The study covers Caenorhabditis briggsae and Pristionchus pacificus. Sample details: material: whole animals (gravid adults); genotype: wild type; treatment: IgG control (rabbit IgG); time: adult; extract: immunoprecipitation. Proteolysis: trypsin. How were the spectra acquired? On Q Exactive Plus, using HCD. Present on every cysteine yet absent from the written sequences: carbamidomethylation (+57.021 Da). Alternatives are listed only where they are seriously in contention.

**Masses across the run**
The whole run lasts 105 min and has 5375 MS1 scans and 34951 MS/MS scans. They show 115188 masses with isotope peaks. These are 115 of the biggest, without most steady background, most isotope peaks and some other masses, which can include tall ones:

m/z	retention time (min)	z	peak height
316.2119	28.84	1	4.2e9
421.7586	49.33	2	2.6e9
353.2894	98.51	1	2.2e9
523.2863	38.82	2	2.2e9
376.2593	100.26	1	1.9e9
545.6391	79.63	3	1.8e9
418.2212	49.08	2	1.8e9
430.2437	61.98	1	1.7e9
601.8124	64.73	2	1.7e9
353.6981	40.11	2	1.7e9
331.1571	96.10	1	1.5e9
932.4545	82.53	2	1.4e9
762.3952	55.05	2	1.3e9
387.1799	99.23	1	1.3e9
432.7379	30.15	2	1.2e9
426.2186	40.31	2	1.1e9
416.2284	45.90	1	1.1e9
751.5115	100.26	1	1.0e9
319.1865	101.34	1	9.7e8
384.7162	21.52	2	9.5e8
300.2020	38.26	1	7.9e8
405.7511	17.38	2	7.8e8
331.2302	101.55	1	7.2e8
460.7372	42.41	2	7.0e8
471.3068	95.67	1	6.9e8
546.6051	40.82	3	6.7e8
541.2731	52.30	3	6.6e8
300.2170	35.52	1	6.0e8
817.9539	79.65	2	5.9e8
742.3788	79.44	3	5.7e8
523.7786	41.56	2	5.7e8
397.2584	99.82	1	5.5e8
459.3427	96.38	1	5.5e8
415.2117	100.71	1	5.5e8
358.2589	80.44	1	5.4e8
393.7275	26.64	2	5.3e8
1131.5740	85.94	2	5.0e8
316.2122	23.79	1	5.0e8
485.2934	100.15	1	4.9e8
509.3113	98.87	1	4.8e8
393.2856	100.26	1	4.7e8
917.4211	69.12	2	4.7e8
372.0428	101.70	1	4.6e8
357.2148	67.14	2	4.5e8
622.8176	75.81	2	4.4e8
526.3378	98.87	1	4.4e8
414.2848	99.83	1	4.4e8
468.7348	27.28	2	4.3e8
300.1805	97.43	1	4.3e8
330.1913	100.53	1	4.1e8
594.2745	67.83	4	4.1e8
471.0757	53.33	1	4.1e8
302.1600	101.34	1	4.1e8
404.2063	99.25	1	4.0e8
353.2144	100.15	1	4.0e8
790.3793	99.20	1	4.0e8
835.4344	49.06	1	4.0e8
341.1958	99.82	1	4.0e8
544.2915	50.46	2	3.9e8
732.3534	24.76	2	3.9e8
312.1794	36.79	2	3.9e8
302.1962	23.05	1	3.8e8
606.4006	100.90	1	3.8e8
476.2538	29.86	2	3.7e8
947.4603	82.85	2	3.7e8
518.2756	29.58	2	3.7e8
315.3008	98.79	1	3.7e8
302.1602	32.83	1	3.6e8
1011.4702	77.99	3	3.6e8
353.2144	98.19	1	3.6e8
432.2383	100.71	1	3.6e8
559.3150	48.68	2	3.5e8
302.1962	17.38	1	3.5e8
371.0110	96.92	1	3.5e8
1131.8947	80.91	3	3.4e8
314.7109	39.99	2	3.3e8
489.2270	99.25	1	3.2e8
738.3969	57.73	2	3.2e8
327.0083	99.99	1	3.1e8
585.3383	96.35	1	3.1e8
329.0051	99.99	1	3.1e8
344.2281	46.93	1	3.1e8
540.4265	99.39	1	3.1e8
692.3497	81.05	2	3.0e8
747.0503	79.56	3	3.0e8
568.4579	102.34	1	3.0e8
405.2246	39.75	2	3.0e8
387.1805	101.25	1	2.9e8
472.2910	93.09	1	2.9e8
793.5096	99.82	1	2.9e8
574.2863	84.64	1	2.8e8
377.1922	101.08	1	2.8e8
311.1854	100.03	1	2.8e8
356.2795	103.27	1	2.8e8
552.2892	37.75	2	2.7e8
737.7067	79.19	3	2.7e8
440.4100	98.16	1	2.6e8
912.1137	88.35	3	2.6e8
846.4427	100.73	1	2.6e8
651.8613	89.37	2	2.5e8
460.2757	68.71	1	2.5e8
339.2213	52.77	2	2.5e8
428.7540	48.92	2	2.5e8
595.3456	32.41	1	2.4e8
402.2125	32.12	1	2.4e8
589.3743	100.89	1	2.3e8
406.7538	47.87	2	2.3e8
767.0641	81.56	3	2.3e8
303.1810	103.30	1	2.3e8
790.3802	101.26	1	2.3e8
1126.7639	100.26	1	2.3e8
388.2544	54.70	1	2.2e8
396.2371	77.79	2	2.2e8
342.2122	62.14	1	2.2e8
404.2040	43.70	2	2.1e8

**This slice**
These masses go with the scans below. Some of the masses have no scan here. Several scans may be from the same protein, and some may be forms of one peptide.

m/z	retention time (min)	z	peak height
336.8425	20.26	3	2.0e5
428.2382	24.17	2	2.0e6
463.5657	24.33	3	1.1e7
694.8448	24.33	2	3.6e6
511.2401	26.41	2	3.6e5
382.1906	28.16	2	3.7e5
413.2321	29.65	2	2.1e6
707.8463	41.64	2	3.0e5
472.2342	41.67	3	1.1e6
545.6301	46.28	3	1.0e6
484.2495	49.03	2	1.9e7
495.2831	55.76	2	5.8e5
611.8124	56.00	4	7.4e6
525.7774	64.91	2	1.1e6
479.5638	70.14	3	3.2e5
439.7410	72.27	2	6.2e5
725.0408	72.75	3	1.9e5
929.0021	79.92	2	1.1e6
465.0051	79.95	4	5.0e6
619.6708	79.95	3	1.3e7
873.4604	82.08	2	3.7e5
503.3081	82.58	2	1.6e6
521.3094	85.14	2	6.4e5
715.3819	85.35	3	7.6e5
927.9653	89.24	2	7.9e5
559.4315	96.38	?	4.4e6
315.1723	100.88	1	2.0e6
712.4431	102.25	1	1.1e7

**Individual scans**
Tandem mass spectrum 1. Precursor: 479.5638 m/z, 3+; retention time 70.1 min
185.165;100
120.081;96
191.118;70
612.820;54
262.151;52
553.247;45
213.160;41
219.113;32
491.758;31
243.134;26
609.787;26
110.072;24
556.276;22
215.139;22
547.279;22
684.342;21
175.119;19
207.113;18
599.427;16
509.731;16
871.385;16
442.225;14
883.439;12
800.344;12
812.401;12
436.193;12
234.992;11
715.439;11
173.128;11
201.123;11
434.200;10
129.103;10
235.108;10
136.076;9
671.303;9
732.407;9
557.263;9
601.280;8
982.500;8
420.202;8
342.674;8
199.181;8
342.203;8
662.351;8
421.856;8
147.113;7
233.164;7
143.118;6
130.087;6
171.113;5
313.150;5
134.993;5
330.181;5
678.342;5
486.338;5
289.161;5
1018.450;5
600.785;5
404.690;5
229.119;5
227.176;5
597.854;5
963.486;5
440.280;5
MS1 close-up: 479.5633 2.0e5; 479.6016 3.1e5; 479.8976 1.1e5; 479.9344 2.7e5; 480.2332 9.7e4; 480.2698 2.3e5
Sequence: AFLSFAENHMNR (prob. 0.99)
Protein: Phosphatase (WBGene00102174, A0A2A6CS24, Pristionchus pacificus)
Fragment assignments: immonium H 110.07, immonium F 120.08, y(1) 175.12, a(2) 191.12, b(2) 219.11, y(2) 289.16, y(3) 420.20, y(7)(2+) 436.19, y(8)(2+) 509.73, y(9)(2+) 553.25, y(4) 557.26, y(10)-H2O(2+) 600.79, y(10)-NH3(2+) 601.28, y(10)(2+) 609.79, y(5) 671.30, y(6) 800.34, y(7) 871.39, y(8) 1018.45

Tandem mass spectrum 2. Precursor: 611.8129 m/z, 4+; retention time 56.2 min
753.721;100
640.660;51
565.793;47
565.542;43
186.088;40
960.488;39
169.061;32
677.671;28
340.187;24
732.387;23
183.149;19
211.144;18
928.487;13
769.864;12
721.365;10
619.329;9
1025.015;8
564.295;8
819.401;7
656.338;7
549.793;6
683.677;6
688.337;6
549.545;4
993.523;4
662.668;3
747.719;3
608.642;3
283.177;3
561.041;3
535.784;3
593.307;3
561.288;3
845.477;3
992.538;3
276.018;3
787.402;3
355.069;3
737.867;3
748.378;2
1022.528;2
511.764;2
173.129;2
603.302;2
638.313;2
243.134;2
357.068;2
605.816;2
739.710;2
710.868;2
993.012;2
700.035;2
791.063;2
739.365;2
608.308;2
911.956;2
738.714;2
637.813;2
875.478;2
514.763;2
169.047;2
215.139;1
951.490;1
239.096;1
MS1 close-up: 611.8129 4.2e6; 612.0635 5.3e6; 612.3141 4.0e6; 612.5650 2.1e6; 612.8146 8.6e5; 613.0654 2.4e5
Sequence: no reliable match

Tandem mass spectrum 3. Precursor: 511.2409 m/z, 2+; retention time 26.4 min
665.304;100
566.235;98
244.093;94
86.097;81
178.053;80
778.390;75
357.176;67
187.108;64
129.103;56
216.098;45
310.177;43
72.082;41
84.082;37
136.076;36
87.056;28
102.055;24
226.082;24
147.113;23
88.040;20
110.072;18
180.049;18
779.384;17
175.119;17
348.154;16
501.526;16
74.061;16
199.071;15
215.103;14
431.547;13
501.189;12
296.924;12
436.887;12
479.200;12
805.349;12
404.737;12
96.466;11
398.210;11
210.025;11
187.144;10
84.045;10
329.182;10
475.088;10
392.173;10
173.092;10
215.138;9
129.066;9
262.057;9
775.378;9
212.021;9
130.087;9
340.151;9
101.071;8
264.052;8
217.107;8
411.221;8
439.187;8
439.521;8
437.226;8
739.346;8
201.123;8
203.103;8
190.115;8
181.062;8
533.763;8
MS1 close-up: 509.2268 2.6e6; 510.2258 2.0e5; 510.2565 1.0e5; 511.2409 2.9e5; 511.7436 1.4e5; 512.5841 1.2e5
Sequence: NELVSSGCR (prob. 0.99)
Protein: protein O-GlcNAc transferase (WBGene00305189, A0A8R1Z711, Pristionchus pacificus)
Fragment assignments: immonium V 72.08, immonium E-H2O 84.05, immonium L/I 86.10, a(1) 87.06, immonium E 102.06, y(1) 175.12, internal VS 187.11, a(2) 216.10, b(2)-H2O 226.08, b(2) 244.09, a(3) 329.18, b(3)-NH3 340.15, b(3) 357.18, y(3) 392.17, y(4) 479.20, y(5) 566.24, y(6) 665.30, y(7) 778.39

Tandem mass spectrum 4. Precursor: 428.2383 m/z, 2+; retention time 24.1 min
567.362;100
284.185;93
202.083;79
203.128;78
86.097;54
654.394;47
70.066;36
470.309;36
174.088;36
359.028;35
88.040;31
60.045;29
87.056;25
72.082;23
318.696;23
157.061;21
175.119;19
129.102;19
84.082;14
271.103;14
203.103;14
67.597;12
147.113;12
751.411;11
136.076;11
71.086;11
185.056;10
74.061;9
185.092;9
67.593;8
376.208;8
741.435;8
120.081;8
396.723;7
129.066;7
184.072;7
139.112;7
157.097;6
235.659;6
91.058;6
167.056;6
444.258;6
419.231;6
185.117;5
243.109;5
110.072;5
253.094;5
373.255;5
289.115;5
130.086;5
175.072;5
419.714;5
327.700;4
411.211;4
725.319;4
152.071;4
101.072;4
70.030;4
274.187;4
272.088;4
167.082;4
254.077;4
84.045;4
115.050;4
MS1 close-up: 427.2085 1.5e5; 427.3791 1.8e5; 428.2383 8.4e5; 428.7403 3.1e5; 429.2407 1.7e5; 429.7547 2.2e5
Sequence: NSSPPVVR (prob. 0.99)
Protein: Phosphatase (WBGene00102174, A0A2A6CS24, Pristionchus pacificus)
Fragment assignments: immonium S 60.05, immonium P 70.07, immonium V 72.08, a(1) 87.06, internal SS-H2O 157.06, internal SP-CO 157.10, internal SP-H2O 167.08, a(2) 174.09, internal SS 175.07, y(1) 175.12, b(2)-H2O 184.07, b(2)-NH3 185.06, internal SP 185.09, b(2) 202.08, y(4)(2+) 235.66, b(3)-H2O 271.10, b(3)-NH3 272.09, y(2) 274.19, y(5)(2+) 284.19, b(3) 289.12, y(6)-H2O(2+) 318.70, y(6)(2+) 327.70, y(3) 373.26, precursor-H2O(2+) 419.23, y(4) 470.31, y(5) 567.36, y(6) 654.39

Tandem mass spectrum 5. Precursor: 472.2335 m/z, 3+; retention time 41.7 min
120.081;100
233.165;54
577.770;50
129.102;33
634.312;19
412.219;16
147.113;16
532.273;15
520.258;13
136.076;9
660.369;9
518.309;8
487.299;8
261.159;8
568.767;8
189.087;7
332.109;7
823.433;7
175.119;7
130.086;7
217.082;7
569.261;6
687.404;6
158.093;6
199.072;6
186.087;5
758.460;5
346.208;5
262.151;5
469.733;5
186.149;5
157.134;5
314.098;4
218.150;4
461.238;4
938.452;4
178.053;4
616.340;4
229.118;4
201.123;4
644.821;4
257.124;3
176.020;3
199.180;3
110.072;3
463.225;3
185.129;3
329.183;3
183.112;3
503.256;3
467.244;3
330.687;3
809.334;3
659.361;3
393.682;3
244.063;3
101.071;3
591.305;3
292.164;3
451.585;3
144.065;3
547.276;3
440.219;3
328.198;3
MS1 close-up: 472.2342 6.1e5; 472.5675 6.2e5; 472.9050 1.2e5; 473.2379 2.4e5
Sequence: FIDTDYKADQAK (prob. 0.99)
Protein: Phosphatase (WBGene00102174, A0A2A6CS24, Pristionchus pacificus)
Fragment assignments: immonium Q 101.07, immonium F 120.08, y(1)-H2O 129.10, y(1)-NH3 130.09, immonium Y 136.08, y(1) 147.11, internal DT-CO 189.09, internal DT-H2O 199.07, y(2)-NH3 201.12, internal DT 217.08, y(2) 218.15, internal ID 229.12, a(2) 233.17, b(2) 261.16, internal YK 292.16, internal DTD-H2O 314.10, y(3)-H2O 328.20, y(3)-NH3 329.18, y(6)(2+) 330.69, internal DTD 332.11, y(3) 346.21, y(7)(2+) 412.22, y(4) 461.24, y(8)(2+) 469.73, y(9)(2+) 520.26, y(5) 532.27, y(10)-H2O(2+) 568.77, y(10)-NH3(2+) 569.26, y(10)(2+) 577.77, y(11)(2+) 634.31, y(6) 660.37, y(7) 823.43, y(8) 938.45

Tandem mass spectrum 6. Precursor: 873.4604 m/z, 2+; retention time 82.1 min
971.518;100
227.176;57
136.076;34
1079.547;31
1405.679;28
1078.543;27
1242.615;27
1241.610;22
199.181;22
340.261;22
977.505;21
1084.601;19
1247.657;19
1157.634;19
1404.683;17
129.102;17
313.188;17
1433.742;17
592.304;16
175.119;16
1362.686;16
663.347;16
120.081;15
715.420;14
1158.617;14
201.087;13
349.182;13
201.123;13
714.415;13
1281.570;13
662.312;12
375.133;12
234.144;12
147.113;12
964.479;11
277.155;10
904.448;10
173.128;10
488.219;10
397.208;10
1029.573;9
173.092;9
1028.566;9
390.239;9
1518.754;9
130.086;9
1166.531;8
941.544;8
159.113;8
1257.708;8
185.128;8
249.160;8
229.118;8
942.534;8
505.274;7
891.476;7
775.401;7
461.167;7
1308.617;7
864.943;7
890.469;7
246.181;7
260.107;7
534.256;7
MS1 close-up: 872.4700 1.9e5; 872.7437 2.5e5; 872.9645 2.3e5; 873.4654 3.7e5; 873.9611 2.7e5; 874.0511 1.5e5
Sequence: LAQADYLPTEQDILR (prob. 0.99)
Protein: Guanine nucleotide-binding protein subunit alpha (WBGene00097691, A0A2A6BL34, Pristionchus pacificus)
Fragment assignments: immonium Y 136.08, y(1) 175.12, b(2) 185.13, b(3) 313.19, b(6) 662.31, b(7) 775.40, precursor-NH3(2+) 864.94, y(8) 971.52, y(9) 1084.60, y(10) 1247.66, y(11) 1362.69, y(12) 1433.74

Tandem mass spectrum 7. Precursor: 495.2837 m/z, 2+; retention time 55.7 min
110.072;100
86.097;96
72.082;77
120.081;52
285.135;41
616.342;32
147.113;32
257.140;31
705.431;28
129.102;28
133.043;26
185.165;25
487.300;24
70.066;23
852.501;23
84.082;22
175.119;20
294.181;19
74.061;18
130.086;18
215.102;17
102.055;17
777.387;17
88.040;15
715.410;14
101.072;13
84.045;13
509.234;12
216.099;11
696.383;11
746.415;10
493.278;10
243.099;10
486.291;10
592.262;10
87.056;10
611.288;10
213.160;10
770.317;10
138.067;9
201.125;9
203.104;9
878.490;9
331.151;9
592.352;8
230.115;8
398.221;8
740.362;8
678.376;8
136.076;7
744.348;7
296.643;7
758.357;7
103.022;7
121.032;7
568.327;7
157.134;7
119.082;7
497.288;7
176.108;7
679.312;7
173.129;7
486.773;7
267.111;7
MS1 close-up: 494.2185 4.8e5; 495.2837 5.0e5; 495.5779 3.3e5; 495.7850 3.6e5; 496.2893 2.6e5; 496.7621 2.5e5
Sequence: HFIVAQFK (prob. 0.99)
Protein: Uncharacterized protein (WBGene00305119, A0A8R1Z805, Pristionchus pacificus)
Fragment assignments: immonium V 72.08, immonium Q-NH3 84.05, immonium K-NH3 84.08, immonium L/I 86.10, immonium Q 101.07, immonium H 110.07, immonium F 120.08, y(1)-H2O 129.10, y(1)-NH3 130.09, y(1) 147.11, internal IV-CO 185.17, internal IV 213.16, a(2) 257.14, b(2) 285.14, y(2) 294.18, b(3) 398.22, precursor-NH3(2+) 486.77, y(4) 493.28, b(4) 497.29, b(5) 568.33, y(5) 592.35, b(6)-H2O 678.38, b(6) 696.38, y(6) 705.43, y(7) 852.50

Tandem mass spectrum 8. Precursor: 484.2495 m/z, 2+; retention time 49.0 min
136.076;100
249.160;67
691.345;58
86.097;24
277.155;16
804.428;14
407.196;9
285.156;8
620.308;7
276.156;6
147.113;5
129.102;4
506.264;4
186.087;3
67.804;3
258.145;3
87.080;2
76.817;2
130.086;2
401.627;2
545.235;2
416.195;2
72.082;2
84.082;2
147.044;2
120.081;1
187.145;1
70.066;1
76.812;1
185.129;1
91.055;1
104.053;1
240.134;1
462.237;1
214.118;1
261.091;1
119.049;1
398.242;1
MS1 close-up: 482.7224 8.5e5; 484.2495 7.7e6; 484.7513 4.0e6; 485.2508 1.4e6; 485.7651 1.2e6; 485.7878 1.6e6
Sequence: YLANVMEK (prob. 0.99)
Protein: Large ribosomal subunit protein uL22 (WBGene00281662, A0A454XIG6, Pristionchus pacificus)
Fragment assignments: immonium V 72.08, immonium K-NH3 84.08, immonium L/I 86.10, immonium M 104.05, y(1)-H2O 129.10, y(1)-NH3 130.09, immonium Y 136.08, y(1) 147.11, internal LA 185.13, internal AN 186.09, internal NV 214.12, a(2) 249.16, y(2)-H2O 258.15, internal ME 261.09, y(2) 276.16, b(2) 277.16, internal ANV 285.16, internal LANV 398.24, y(3) 407.20, internal ANVM 416.20, b(4) 462.24, y(4) 506.26, y(5) 620.31, y(6) 691.35, y(7) 804.43

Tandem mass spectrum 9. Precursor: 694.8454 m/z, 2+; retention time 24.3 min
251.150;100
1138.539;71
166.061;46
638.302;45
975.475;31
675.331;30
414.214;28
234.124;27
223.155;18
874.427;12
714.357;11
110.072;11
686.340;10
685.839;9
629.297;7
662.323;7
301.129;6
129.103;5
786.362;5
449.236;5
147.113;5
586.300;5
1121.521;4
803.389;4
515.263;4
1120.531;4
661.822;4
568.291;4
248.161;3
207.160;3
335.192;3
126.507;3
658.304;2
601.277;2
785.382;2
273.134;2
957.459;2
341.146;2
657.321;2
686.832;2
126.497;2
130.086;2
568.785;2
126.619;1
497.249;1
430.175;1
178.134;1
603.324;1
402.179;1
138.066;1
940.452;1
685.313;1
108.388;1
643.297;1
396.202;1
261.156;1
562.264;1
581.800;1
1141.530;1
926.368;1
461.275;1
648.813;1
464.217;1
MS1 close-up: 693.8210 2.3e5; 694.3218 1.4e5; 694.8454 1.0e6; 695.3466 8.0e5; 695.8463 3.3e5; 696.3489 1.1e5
Sequence: IHYTAQPENSTK (prob. 0.99)
Protein: Large ribosomal subunit protein uL22 (WBGene00281662, A0A454XIG6, Pristionchus pacificus)
Fragment assignments: immonium H 110.07, y(1)-H2O 129.10, y(1)-NH3 130.09, y(1) 147.11, a(2) 223.16, y(2) 248.16, b(2) 251.15, internal HY-CO 273.13, internal HY 301.13, y(3) 335.19, internal PEN 341.15, b(3)-H2O 396.20, internal HYT 402.18, b(3) 414.21, y(4) 449.24, internal YTAQ 464.22, b(4)-H2O 497.25, b(4) 515.26, b(10)-H2O(2+) 562.26, b(5)-H2O 568.29, b(5) 586.30, y(11)-H2O(2+) 629.30, y(11)(2+) 638.30, y(6)-H2O 657.32, y(6)-NH3 658.30, y(6) 675.33, precursor-H2O(2+) 685.84, precursor-H2O(2+)+i 686.34, b(6) 714.36, y(7)-H2O 785.38, y(7)-NH3 786.36, y(7) 803.39, y(8) 874.43, b(8) 940.45, y(9)-H2O 957.46, y(9) 975.48, y(10)-H2O 1120.53, y(10)-NH3 1121.52, y(10) 1138.54, b(10) 1141.53

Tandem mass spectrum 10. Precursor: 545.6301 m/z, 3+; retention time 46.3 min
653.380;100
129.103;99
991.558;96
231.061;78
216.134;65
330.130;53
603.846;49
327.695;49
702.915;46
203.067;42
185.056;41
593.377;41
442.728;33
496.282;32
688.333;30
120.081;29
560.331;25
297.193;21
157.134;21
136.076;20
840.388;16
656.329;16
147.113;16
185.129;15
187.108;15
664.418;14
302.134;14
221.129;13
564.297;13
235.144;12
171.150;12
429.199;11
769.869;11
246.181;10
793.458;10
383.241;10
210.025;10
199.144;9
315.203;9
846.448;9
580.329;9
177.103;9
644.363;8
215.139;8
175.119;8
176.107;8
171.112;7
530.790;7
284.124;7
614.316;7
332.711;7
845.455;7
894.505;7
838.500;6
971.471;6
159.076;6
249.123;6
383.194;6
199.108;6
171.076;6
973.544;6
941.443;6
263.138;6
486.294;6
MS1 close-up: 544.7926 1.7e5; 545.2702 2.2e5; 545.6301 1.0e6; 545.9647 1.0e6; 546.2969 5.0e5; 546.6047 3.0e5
Sequence: DDVVSKPTEAPIHVK (prob. 0.99)
Protein: Large ribosomal subunit protein uL22 (WBGene00281662, A0A454XIG6, Pristionchus pacificus)
Fragment assignments: y(1)-H2O 129.10, y(1) 147.11, internal PT-CO 171.11, internal VV-CO 171.15, internal VS 187.11, internal PT 199.11, internal VV 199.14, a(2) 203.07, internal SK 216.13, b(2) 231.06, y(2) 246.18, y(5)(2+) 297.19, a(3) 302.13, internal VSK 315.20, b(3) 330.13, y(6)(2+) 332.71, y(3) 383.24, b(4) 429.20, y(9)(2+) 496.28, y(10)(2+) 560.33, y(5) 593.38, y(11)(2+) 603.85, y(12)(2+) 653.38, y(6) 664.42, y(13)(2+) 702.92, y(7) 793.46, y(8) 894.51, b(9) 971.47, y(9)-H2O 973.54, y(9) 991.56

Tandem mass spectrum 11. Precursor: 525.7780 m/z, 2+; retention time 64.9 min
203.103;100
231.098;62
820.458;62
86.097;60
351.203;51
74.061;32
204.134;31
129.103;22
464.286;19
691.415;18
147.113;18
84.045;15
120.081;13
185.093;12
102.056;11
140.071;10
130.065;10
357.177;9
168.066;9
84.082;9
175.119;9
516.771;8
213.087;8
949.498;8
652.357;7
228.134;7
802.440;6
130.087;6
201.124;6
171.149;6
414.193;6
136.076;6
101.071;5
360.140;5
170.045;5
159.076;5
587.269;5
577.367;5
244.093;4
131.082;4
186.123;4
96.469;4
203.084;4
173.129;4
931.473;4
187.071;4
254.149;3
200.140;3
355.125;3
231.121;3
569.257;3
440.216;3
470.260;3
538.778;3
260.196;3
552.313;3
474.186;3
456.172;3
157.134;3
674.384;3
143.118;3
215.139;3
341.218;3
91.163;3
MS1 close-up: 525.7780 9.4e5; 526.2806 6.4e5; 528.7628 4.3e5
Sequence: TEENLIFGK (prob. 0.99)
Protein: Profilin (WBGene00273307, A0A2A6C7G4, Pristionchus pacificus)
Fragment assignments: a(1) 74.06, immonium E-H2O 84.05, immonium K-NH3 84.08, immonium L/I 86.10, immonium E 102.06, immonium F 120.08, y(1)-H2O 129.10, y(1)-NH3 130.09, y(1) 147.11, y(2)-H2O 186.12, internal NL-CO 200.14, a(2) 203.10, y(2) 204.13, b(2)-H2O 213.09, internal NL 228.13, b(2) 231.10, internal EN 244.09, internal NLI 341.22, y(3) 351.20, internal ENL 357.18, b(3) 360.14, b(4)-H2O 456.17, y(4) 464.29, internal ENLI 470.26, b(4) 474.19, precursor-H2O(2+) 516.77, b(5)-H2O 569.26, y(5) 577.37, b(5) 587.27, y(6)-NH3 674.38, y(6) 691.42, y(7)-H2O 802.44, y(7) 820.46, y(8) 949.50

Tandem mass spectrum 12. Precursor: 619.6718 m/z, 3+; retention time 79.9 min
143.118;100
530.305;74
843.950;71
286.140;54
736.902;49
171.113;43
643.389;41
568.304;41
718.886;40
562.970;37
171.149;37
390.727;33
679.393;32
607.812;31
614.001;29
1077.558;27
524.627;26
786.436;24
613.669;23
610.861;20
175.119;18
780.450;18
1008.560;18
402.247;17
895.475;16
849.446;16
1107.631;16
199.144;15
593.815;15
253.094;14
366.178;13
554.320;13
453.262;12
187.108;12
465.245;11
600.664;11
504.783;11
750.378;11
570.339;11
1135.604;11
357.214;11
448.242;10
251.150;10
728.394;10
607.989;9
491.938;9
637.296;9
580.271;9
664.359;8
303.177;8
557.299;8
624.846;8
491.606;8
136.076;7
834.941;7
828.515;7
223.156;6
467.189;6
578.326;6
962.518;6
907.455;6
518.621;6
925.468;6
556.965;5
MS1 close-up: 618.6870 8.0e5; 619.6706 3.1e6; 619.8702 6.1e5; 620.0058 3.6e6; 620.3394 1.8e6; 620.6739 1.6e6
Sequence: GLDVDHLVIDHIQVQR (prob. 0.99)
Protein: Large ribosomal subunit protein uL22 (WBGene00281662, A0A454XIG6, Pristionchus pacificus)
Fragment assignments: a(2) 143.12, b(2) 171.11, y(1) 175.12, internal HL-CO 223.16, internal HL 251.15, internal DH 253.09, b(3) 286.14, y(2) 303.18, internal DHL 366.18, y(6)(2+) 390.73, y(3) 402.25, y(7)(2+) 448.24, internal VDHL 465.25, internal DVDH 467.19, y(8)(2+) 504.78, y(13)(3+) 524.63, y(4) 530.31, y(9)(2+) 554.32, y(14)(3+) 562.97, y(15)(3+) 600.66, b(11)(2+) 607.81, y(10)(2+) 610.86, precursor-H2O(3+) 613.67, precursor-NH3(3+) 614.00, b(6) 637.30, y(5) 643.39, b(12)(2+) 664.36, y(11)(2+) 679.39, y(12)(2+) 736.90, b(7) 750.38, y(6) 780.45, y(13)(2+) 786.44, y(14)-H2O(2+) 834.94, y(14)(2+) 843.95, b(8) 849.45, y(7) 895.48, y(8) 1008.56, b(10) 1077.56, y(9) 1107.63

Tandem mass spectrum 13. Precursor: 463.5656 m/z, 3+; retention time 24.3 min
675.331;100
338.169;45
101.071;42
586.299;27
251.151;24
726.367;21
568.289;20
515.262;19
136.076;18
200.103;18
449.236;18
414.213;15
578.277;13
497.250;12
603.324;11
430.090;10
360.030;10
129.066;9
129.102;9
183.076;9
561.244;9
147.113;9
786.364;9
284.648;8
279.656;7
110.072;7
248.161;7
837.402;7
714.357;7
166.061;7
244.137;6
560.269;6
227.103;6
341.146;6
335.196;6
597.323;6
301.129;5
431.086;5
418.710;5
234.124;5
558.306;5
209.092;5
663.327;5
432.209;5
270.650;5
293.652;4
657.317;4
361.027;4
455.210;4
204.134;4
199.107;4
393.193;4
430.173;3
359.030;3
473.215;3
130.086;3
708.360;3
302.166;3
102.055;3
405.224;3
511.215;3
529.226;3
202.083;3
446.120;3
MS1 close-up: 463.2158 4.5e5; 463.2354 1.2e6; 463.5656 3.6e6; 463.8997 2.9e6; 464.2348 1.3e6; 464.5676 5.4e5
The same neutral mass as scan 9, in a different charge state and at about the same time. Shared peaks include scan 9's b(4), b(5), b(6), y(1), y(2), y(3), y(4) and y(6).
Sequence: IHYTAQPENSTK (prob. 0.99)
Protein: Large ribosomal subunit protein uL22 (WBGene00281662, A0A454XIG6, Pristionchus pacificus)
Fragment assignments: immonium Q 101.07, immonium E 102.06, immonium H 110.07, y(1)-H2O 129.10, y(1)-NH3 130.09, immonium Y 136.08, y(1) 147.11, internal PE-CO 199.11, internal AQ 200.10, internal NS 202.08, internal PE-H2O 209.09, internal PE 227.10, y(2) 248.16, b(2) 251.15, b(5)-H2O(2+) 284.65, b(5)(2+) 293.65, internal HY 301.13, y(3) 335.20, y(6)(2+) 338.17, internal PEN 341.15, y(7)-H2O(2+) 393.19, b(3) 414.21, y(4)-NH3 432.21, y(4) 449.24, internal HYTA 473.22, b(4)-H2O 497.25, b(4) 515.26, internal PENST 529.23, a(5) 558.31, y(5)-H2O 560.27, b(5)-H2O 568.29, y(5) 578.28, b(5) 586.30, y(6)-H2O 657.32, y(6) 675.33, b(6) 714.36, y(7)-NH3 786.36

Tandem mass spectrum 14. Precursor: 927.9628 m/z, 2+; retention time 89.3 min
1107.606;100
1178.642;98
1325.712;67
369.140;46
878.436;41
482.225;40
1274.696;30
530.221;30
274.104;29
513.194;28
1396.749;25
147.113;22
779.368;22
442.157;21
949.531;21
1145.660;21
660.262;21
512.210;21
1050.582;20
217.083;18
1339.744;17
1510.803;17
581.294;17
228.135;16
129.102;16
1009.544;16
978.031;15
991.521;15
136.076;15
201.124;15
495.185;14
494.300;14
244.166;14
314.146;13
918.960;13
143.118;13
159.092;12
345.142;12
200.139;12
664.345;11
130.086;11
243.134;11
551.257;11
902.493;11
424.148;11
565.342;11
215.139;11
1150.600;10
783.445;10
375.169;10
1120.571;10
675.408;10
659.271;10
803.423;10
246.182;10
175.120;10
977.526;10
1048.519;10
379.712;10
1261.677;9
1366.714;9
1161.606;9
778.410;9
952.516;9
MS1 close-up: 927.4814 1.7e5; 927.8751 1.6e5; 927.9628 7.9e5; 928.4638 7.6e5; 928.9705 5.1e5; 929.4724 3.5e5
Sequence: SEGANAFAGTAAELATFVK (prob. 0.99)
Protein: Profilin (WBGene00273307, A0A2A6C7G4, Pristionchus pacificus)
Fragment assignments: y(1)-H2O 129.10, y(1)-NH3 130.09, y(1) 147.11, internal EL-CO 215.14, b(2) 217.08, internal EL 243.13, y(2) 246.18, b(3) 274.10, internal GANA 314.15, b(4) 345.14, b(5)-NH3 442.16, y(4) 494.30, b(6)-H2O 512.21, b(6)-NH3 513.19, b(6) 530.22, b(7)-NH3 660.26, precursor-H2O(2+) 918.96, y(9) 949.53, y(10) 1050.58, y(11) 1107.61, y(12) 1178.64, y(13) 1325.71, y(14) 1396.75, y(15) 1510.80

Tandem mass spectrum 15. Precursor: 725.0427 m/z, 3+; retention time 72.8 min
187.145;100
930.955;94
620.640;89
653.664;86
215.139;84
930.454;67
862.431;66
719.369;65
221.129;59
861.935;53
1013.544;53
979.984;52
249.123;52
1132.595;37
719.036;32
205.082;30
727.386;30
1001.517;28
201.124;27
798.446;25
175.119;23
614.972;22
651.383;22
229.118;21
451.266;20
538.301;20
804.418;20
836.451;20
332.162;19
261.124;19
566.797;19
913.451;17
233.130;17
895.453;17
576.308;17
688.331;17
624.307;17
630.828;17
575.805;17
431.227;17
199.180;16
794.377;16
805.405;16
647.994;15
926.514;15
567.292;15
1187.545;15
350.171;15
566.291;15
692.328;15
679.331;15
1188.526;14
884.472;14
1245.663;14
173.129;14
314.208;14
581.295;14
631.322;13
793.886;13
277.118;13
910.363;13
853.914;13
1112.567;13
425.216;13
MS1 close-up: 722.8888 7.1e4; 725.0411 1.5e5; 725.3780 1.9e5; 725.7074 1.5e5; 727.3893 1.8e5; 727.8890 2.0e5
Sequence: TIVHDTVEQHSQFILSYR (prob. 0.99)
Protein: Uncharacterized protein (WBGene00305119, A0A8R1Z805, Pristionchus pacificus)
Fragment assignments: internal TV-CO 173.13, y(1) 175.12, a(2) 187.15, internal TV 201.12, b(2) 215.14, internal VE 229.12, b(3) 314.21, y(3) 425.22, b(4) 451.27, y(4) 538.30, b(5) 566.29, y(9)-H2O(2+) 566.80, y(9)-NH3(2+) 567.29, y(9)(2+) 575.81, y(9)(2+)+i 576.31, y(15)(3+) 620.64, b(11)(2+) 624.31, y(10)-H2O(2+) 630.83, y(10)-NH3(2+) 631.32, y(5) 651.38, y(16)(3+) 653.66, b(12)-H2O(2+) 679.33, b(12)(2+) 688.33, precursor-H2O(3+) 719.04, precursor-NH3(3+) 719.37, y(6) 798.45, y(13)(2+) 804.42, y(14)(2+) 861.94, y(14)(2+)+i 862.43, b(8) 895.45, y(7) 926.51, y(15)(2+) 930.45, y(15)(2+)+i 930.96, y(16)(2+) 979.98, y(8) 1013.54, y(9)-H2O 1132.60

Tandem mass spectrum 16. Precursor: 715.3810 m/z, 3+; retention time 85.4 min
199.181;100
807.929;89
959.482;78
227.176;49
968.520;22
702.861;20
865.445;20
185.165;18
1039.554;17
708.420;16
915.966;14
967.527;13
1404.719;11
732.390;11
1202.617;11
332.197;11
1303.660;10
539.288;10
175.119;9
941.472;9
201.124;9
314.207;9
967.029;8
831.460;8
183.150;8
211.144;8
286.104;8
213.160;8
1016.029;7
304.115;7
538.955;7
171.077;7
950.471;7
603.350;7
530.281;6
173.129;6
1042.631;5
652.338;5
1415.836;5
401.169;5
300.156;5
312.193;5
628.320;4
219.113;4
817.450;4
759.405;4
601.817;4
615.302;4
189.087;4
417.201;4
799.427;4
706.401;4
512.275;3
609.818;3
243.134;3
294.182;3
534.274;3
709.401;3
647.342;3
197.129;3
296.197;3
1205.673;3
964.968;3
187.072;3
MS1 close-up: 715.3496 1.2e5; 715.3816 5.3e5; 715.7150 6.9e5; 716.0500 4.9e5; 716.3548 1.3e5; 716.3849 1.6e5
Sequence: LLSTDPITTYAHVESELVR (prob. 0.99)
Protein: Uncharacterized protein (WBGene00305119, A0A8R1Z805, Pristionchus pacificus)
Fragment assignments: internal ST-H2O 171.08, internal LS-CO 173.13, y(1) 175.12, internal PI-CO 183.15, internal LV-CO 185.17, internal ST 189.09, a(2) 199.18, internal LS 201.12, internal PI 211.14, internal LV 213.16, b(2) 227.18, internal EL 243.13, internal STD-H2O 286.10, internal PIT-H2O 294.18, b(3)-H2O 296.20, internal STD 304.12, internal PIT 312.19, b(3) 314.21, internal STDP 401.17, internal LSTD 417.20, b(5)-H2O 512.28, b(5) 530.28, y(10)(2+) 601.82, y(5) 603.35, internal PITTYA 647.34, y(11)(2+) 652.34, y(12)(2+) 702.86, y(6) 732.39, y(13)(2+) 759.41, y(14)(2+) 807.93, y(7) 831.46, y(15)(2+) 865.45, y(16)(2+) 915.97, y(17)-H2O(2+) 950.47, y(17)(2+) 959.48, y(8) 968.52, y(18)(2+) 1016.03, y(9) 1039.55, y(10) 1202.62, y(11) 1303.66, y(12) 1404.72

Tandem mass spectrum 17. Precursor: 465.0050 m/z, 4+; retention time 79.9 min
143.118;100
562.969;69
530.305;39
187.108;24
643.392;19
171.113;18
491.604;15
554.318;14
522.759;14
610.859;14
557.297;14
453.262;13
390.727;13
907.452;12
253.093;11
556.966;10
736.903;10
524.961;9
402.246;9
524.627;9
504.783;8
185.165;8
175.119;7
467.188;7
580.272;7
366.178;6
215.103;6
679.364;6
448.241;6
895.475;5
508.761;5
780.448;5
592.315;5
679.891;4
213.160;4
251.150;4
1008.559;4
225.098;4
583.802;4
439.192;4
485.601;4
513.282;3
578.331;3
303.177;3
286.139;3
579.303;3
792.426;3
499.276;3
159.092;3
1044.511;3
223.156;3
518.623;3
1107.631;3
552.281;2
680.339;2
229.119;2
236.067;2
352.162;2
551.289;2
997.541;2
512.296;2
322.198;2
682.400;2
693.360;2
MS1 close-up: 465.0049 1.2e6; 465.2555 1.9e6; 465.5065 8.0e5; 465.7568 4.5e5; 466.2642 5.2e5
The same neutral mass as scan 12, at another charge and at about the same time. The peaks in common include scan 12's y(8), y(8)(2+), y(9), y(9)(2+), y(10)(2+), y(12)(2+), y(13)(3+) and y(14)(3+).
Sequence: GLDVDHLVIDHIQVQR (prob. 0.99)
Protein: Large ribosomal subunit protein uL22 (WBGene00281662, A0A454XIG6, Pristionchus pacificus)
Fragment assignments: a(2) 143.12, b(2) 171.11, y(1) 175.12, internal LV-CO 185.17, internal DV-CO 187.11, internal LV 213.16, internal DV 215.10, internal HL-CO 223.16, internal DH-CO 225.10, internal LD 229.12, internal HL 251.15, internal DH 253.09, b(3) 286.14, y(2) 303.18, y(5)(2+) 322.20, internal VDH 352.16, internal DHL 366.18, y(6)(2+) 390.73, y(3) 402.25, y(7)(2+) 448.24, y(11)(3+) 453.26, internal DVDH 467.19, y(12)(3+) 491.60, y(8)(2+) 504.78, y(4)-H2O 512.30, y(4)-NH3 513.28, y(13)(3+) 524.63, y(13)(3+)+i 524.96, y(4) 530.31, y(9)(2+) 554.32, y(14)(3+) 562.97, y(10)(2+) 610.86, y(5) 643.39, y(12)(2+) 736.90, y(6) 780.45, y(7) 895.48, y(8) 1008.56, y(9) 1107.63

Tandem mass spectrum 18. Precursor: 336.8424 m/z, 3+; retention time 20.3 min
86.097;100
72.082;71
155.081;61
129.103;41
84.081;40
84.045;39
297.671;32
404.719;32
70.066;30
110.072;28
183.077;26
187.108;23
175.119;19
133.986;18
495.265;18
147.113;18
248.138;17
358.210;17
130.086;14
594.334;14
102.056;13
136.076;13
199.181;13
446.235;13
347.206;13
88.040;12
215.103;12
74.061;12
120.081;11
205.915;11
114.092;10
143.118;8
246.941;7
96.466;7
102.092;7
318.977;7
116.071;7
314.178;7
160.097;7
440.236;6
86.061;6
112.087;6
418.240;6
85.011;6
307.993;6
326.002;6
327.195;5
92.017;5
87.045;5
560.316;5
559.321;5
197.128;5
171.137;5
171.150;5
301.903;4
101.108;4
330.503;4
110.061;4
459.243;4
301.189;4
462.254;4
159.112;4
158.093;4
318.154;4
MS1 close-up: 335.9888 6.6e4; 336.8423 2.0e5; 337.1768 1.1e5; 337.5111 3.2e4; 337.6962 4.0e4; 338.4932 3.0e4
Sequence: EADVVHGPGK (prob. 0.99)
Protein: protein O-GlcNAc transferase (WBGene00305189, A0A8R1Z711, Pristionchus pacificus)
Fragment assignments: immonium P 70.07, immonium V 72.08, y(1)(2+) 74.06, immonium E-H2O 84.05, immonium K-NH3 84.08, immonium D 88.04, immonium K 101.11, a(1) 102.06, immonium H 110.07, y(1)-H2O 129.10, y(1)-NH3 130.09, y(1) 147.11, b(2)-H2O 183.08, y(2)-NH3 187.11, y(5)(2+) 248.14, y(6)(2+) 297.67, y(3) 301.19, y(7)(2+) 347.21, y(4) 358.21, y(8)(2+) 404.72, y(9)(2+) 440.24, y(5) 495.27, y(6) 594.33

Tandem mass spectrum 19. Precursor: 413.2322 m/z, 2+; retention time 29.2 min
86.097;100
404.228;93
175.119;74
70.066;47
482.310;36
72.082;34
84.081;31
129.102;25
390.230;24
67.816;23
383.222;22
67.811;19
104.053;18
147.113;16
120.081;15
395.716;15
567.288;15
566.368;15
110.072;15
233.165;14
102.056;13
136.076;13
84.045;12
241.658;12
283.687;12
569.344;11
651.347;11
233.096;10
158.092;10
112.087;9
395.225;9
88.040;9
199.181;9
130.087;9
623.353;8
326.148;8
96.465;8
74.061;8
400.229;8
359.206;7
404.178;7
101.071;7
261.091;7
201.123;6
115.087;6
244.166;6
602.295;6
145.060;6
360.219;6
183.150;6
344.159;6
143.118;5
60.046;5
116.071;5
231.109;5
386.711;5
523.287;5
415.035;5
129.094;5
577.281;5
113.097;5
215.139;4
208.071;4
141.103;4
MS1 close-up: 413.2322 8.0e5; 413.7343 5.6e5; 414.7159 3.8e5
Sequence: none found

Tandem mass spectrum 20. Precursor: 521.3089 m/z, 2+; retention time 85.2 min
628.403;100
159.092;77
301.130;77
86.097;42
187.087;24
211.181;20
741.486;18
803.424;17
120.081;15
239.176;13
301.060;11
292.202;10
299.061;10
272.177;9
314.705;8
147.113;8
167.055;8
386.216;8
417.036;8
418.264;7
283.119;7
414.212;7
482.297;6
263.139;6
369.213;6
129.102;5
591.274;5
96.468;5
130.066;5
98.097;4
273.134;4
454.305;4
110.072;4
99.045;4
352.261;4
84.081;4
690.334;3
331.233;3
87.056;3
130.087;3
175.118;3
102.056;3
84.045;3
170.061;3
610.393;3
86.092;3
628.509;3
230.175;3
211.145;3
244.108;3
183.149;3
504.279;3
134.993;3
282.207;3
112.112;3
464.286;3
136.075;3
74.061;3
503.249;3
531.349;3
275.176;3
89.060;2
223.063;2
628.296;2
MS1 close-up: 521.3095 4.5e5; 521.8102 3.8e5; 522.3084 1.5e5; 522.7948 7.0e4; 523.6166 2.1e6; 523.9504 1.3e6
Sequence: GGWLPLSALK (prob. 0.99)
Protein: Phosphatase (WBGene00102174, A0A2A6CS24, Pristionchus pacificus)
Fragment assignments: immonium K-NH3 84.08, immonium L/I 86.10, a(2) 87.06, y(1)-H2O 129.10, y(1)-NH3 130.09, y(1) 147.11, immonium W 159.09, internal LP-CO 183.15, internal LP 211.15, internal GW 244.11, a(3) 273.13, b(3)-H2O 283.12, b(3) 301.13, y(6)(2+) 314.71, y(3) 331.23, internal PLSA 369.21, a(4) 386.22, b(4) 414.21, y(4) 418.26, y(8)(2+) 464.29, internal PLSAL 482.30, y(5) 531.35, y(6)-H2O 610.39, y(6) 628.40, y(7) 741.49

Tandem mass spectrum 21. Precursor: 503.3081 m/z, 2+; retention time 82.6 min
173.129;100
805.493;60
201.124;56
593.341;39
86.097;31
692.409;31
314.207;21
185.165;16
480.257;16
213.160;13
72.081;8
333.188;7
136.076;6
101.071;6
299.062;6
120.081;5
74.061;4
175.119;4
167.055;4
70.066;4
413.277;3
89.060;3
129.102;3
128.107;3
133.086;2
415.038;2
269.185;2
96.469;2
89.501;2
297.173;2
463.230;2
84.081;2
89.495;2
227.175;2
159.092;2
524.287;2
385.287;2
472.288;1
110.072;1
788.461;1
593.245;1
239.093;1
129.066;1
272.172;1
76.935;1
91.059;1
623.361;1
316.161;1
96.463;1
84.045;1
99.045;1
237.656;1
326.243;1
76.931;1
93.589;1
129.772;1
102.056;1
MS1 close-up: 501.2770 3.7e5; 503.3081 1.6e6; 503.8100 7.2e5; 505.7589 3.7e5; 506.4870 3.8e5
Sequence: TVLVLFGTR (prob. 0.99)
Protein: Phosphatase (WBGene00102174, A0A2A6CS24, Pristionchus pacificus)
Fragment assignments: immonium V 72.08, a(1) 74.06, immonium L/I 86.10, immonium F 120.08, a(2) 173.13, y(1) 175.12, internal VL-CO 185.17, b(2) 201.12, internal VL 213.16, y(5)(2+) 297.17, b(3) 314.21, y(3)-NH3 316.16, internal LVL 326.24, y(3) 333.19, b(4) 413.28, y(4)-NH3 463.23, y(4) 480.26, y(5) 593.34, y(6) 692.41, y(7)-NH3 788.46, y(7) 805.49

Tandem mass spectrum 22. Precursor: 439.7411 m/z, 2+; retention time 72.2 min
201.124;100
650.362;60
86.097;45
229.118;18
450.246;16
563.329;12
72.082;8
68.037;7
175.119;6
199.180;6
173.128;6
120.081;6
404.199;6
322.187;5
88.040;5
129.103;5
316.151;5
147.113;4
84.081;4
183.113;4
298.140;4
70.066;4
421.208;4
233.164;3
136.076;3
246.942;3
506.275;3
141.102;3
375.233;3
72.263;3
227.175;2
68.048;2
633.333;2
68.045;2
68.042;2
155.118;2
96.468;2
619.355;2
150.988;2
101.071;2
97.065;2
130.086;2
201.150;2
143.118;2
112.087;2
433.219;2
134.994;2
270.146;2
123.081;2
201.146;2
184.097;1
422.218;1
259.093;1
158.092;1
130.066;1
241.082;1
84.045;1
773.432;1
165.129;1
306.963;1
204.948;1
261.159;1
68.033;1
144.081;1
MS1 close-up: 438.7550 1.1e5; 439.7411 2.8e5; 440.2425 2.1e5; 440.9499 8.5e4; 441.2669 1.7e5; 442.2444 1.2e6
Sequence: DLSIQFR (prob. 0.95)
Protein: Uncharacterized protein (WBGene00305119, A0A8R1Z805, Pristionchus pacificus)
Fragment assignments: immonium Q-NH3 84.05, immonium L/I 86.10, a(1) 88.04, immonium Q 101.07, immonium R-NH3 112.09, immonium F 120.08, y(1)-NH3 158.09, y(1) 175.12, a(2) 201.12, b(2) 229.12, b(3)-H2O 298.14, b(3) 316.15, y(2) 322.19, y(3)-NH3 433.22, y(3) 450.25, y(4) 563.33, y(5)-NH3 633.33, y(5) 650.36

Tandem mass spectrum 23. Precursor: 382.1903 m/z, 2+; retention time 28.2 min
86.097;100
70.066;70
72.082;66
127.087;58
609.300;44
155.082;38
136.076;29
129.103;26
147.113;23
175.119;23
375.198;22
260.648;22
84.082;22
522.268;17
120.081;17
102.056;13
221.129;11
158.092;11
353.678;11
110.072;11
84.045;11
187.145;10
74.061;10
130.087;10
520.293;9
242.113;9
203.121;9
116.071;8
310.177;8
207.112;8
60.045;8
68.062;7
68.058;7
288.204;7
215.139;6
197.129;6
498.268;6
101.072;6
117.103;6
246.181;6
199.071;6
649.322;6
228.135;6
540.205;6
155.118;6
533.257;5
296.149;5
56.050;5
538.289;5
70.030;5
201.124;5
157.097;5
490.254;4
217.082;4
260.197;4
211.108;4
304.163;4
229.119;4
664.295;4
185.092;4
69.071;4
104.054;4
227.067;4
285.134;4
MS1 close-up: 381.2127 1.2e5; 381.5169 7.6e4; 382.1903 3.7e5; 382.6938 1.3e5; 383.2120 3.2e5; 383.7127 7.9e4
Sequence: GPSFAER (prob. 0.95)
Protein: Uncharacterized protein (WBGene00106211, A0A2A6BWQ4, Pristionchus pacificus)
Fragment assignments: immonium S 60.05, immonium P 70.07, immonium E-H2O 84.05, immonium E 102.06, immonium F 120.08, a(2) 127.09, b(2) 155.08, y(1)-NH3 158.09, y(1) 175.12, b(3) 242.11, y(5)-H2O(2+) 296.15, y(2) 304.16, y(6)(2+) 353.68, y(3) 375.20, y(4) 522.27, y(5) 609.30

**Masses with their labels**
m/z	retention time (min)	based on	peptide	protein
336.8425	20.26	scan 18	EADVVHGPGK	protein O-GlcNAc transferase (A0A8R1Z711)
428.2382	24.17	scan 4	NSSPPVVR	Phosphatase (A0A2A6CS24)
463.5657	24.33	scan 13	IHYTAQPENSTK	Large ribosomal subunit protein uL22 (A0A454XIG6)
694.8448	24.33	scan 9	IHYTAQPENSTK	Large ribosomal subunit protein uL22 (A0A454XIG6)
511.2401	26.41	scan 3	NELVSSGCR	protein O-GlcNAc transferase (A0A8R1Z711)
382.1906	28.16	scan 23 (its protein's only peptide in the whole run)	GPSFAER	Uncharacterized protein (A0A2A6BWQ4) (rests on one peptide)
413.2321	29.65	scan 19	unknown	-
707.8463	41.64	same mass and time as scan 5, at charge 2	FIDTDYKADQAK	Phosphatase (A0A2A6CS24)
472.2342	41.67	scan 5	FIDTDYKADQAK	Phosphatase (A0A2A6CS24)
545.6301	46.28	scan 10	DDVVSKPTEAPIHVK	Large ribosomal subunit protein uL22 (A0A454XIG6)
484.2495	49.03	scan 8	YLANVMEK	Large ribosomal subunit protein uL22 (A0A454XIG6)
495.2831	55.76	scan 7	HFIVAQFK	Uncharacterized protein (A0A8R1Z805)
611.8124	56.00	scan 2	unknown	-
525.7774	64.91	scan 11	TEENLIFGK	Profilin (A0A2A6C7G4)
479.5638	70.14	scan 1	AFLSFAENHMNR	Phosphatase (A0A2A6CS24)
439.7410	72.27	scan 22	DLSIQFR	Uncharacterized protein (A0A8R1Z805)
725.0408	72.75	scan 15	TIVHDTVEQHSQFILSYR	Uncharacterized protein (A0A8R1Z805)
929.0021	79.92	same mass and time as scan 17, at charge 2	GLDVDHLVIDHIQVQR	Large ribosomal subunit protein uL22 (A0A454XIG6)
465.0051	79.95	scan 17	GLDVDHLVIDHIQVQR	Large ribosomal subunit protein uL22 (A0A454XIG6)
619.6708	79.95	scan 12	GLDVDHLVIDHIQVQR	Large ribosomal subunit protein uL22 (A0A454XIG6)
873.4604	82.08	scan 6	LAQADYLPTEQDILR	Guanine nucleotide-binding protein subunit alpha (A0A2A6BL34)
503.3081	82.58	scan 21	TVLVLFGTR	Phosphatase (A0A2A6CS24)
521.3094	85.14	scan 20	GGWLPLSALK	Phosphatase (A0A2A6CS24)
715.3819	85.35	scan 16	LLSTDPITTYAHVESELVR	Uncharacterized protein (A0A8R1Z805)
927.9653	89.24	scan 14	SEGANAFAGTAAELATFVK	Profilin (A0A2A6C7G4)
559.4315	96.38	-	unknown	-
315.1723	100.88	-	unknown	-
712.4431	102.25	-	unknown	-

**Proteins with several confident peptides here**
- Scans 1, 4, 5, 20 and 21: 5 peptides of Phosphatase (WBGene00102174, A0A2A6CS24, Pristionchus pacificus). These scans cover residues 33-41, 88-99, 238-249, 320-327 and 357-366 of its 391 residues.
- Scans 3 and 18: 2 peptides of protein O-GlcNAc transferase (WBGene00305189, A0A8R1Z711, Pristionchus pacificus). These scans cover residues 686-694 and 901-910 of its 1191 residues.
- Scans 7, 15, 16 and 22: 4 peptides of Uncharacterized protein (WBGene00305119, A0A8R1Z805, Pristionchus pacificus). These scans cover residues 566-583, 719-725, 1010-1028 and 1250-1257 of its 1554 residues.
- Scans 8, 9, 10, 12, 13 and 17: 4 peptides of Large ribosomal subunit protein uL22 (WBGene00281662, A0A454XIG6, Pristionchus pacificus). These scans cover residues 4-15, 49-56, 108-123 and 156-170 of its 186 residues.
- Scans 11 and 14: 2 peptides of Profilin (WBGene00273307, A0A2A6C7G4, Pristionchus pacificus). These scans cover residues 34-52 and 77-85 of its 164 residues.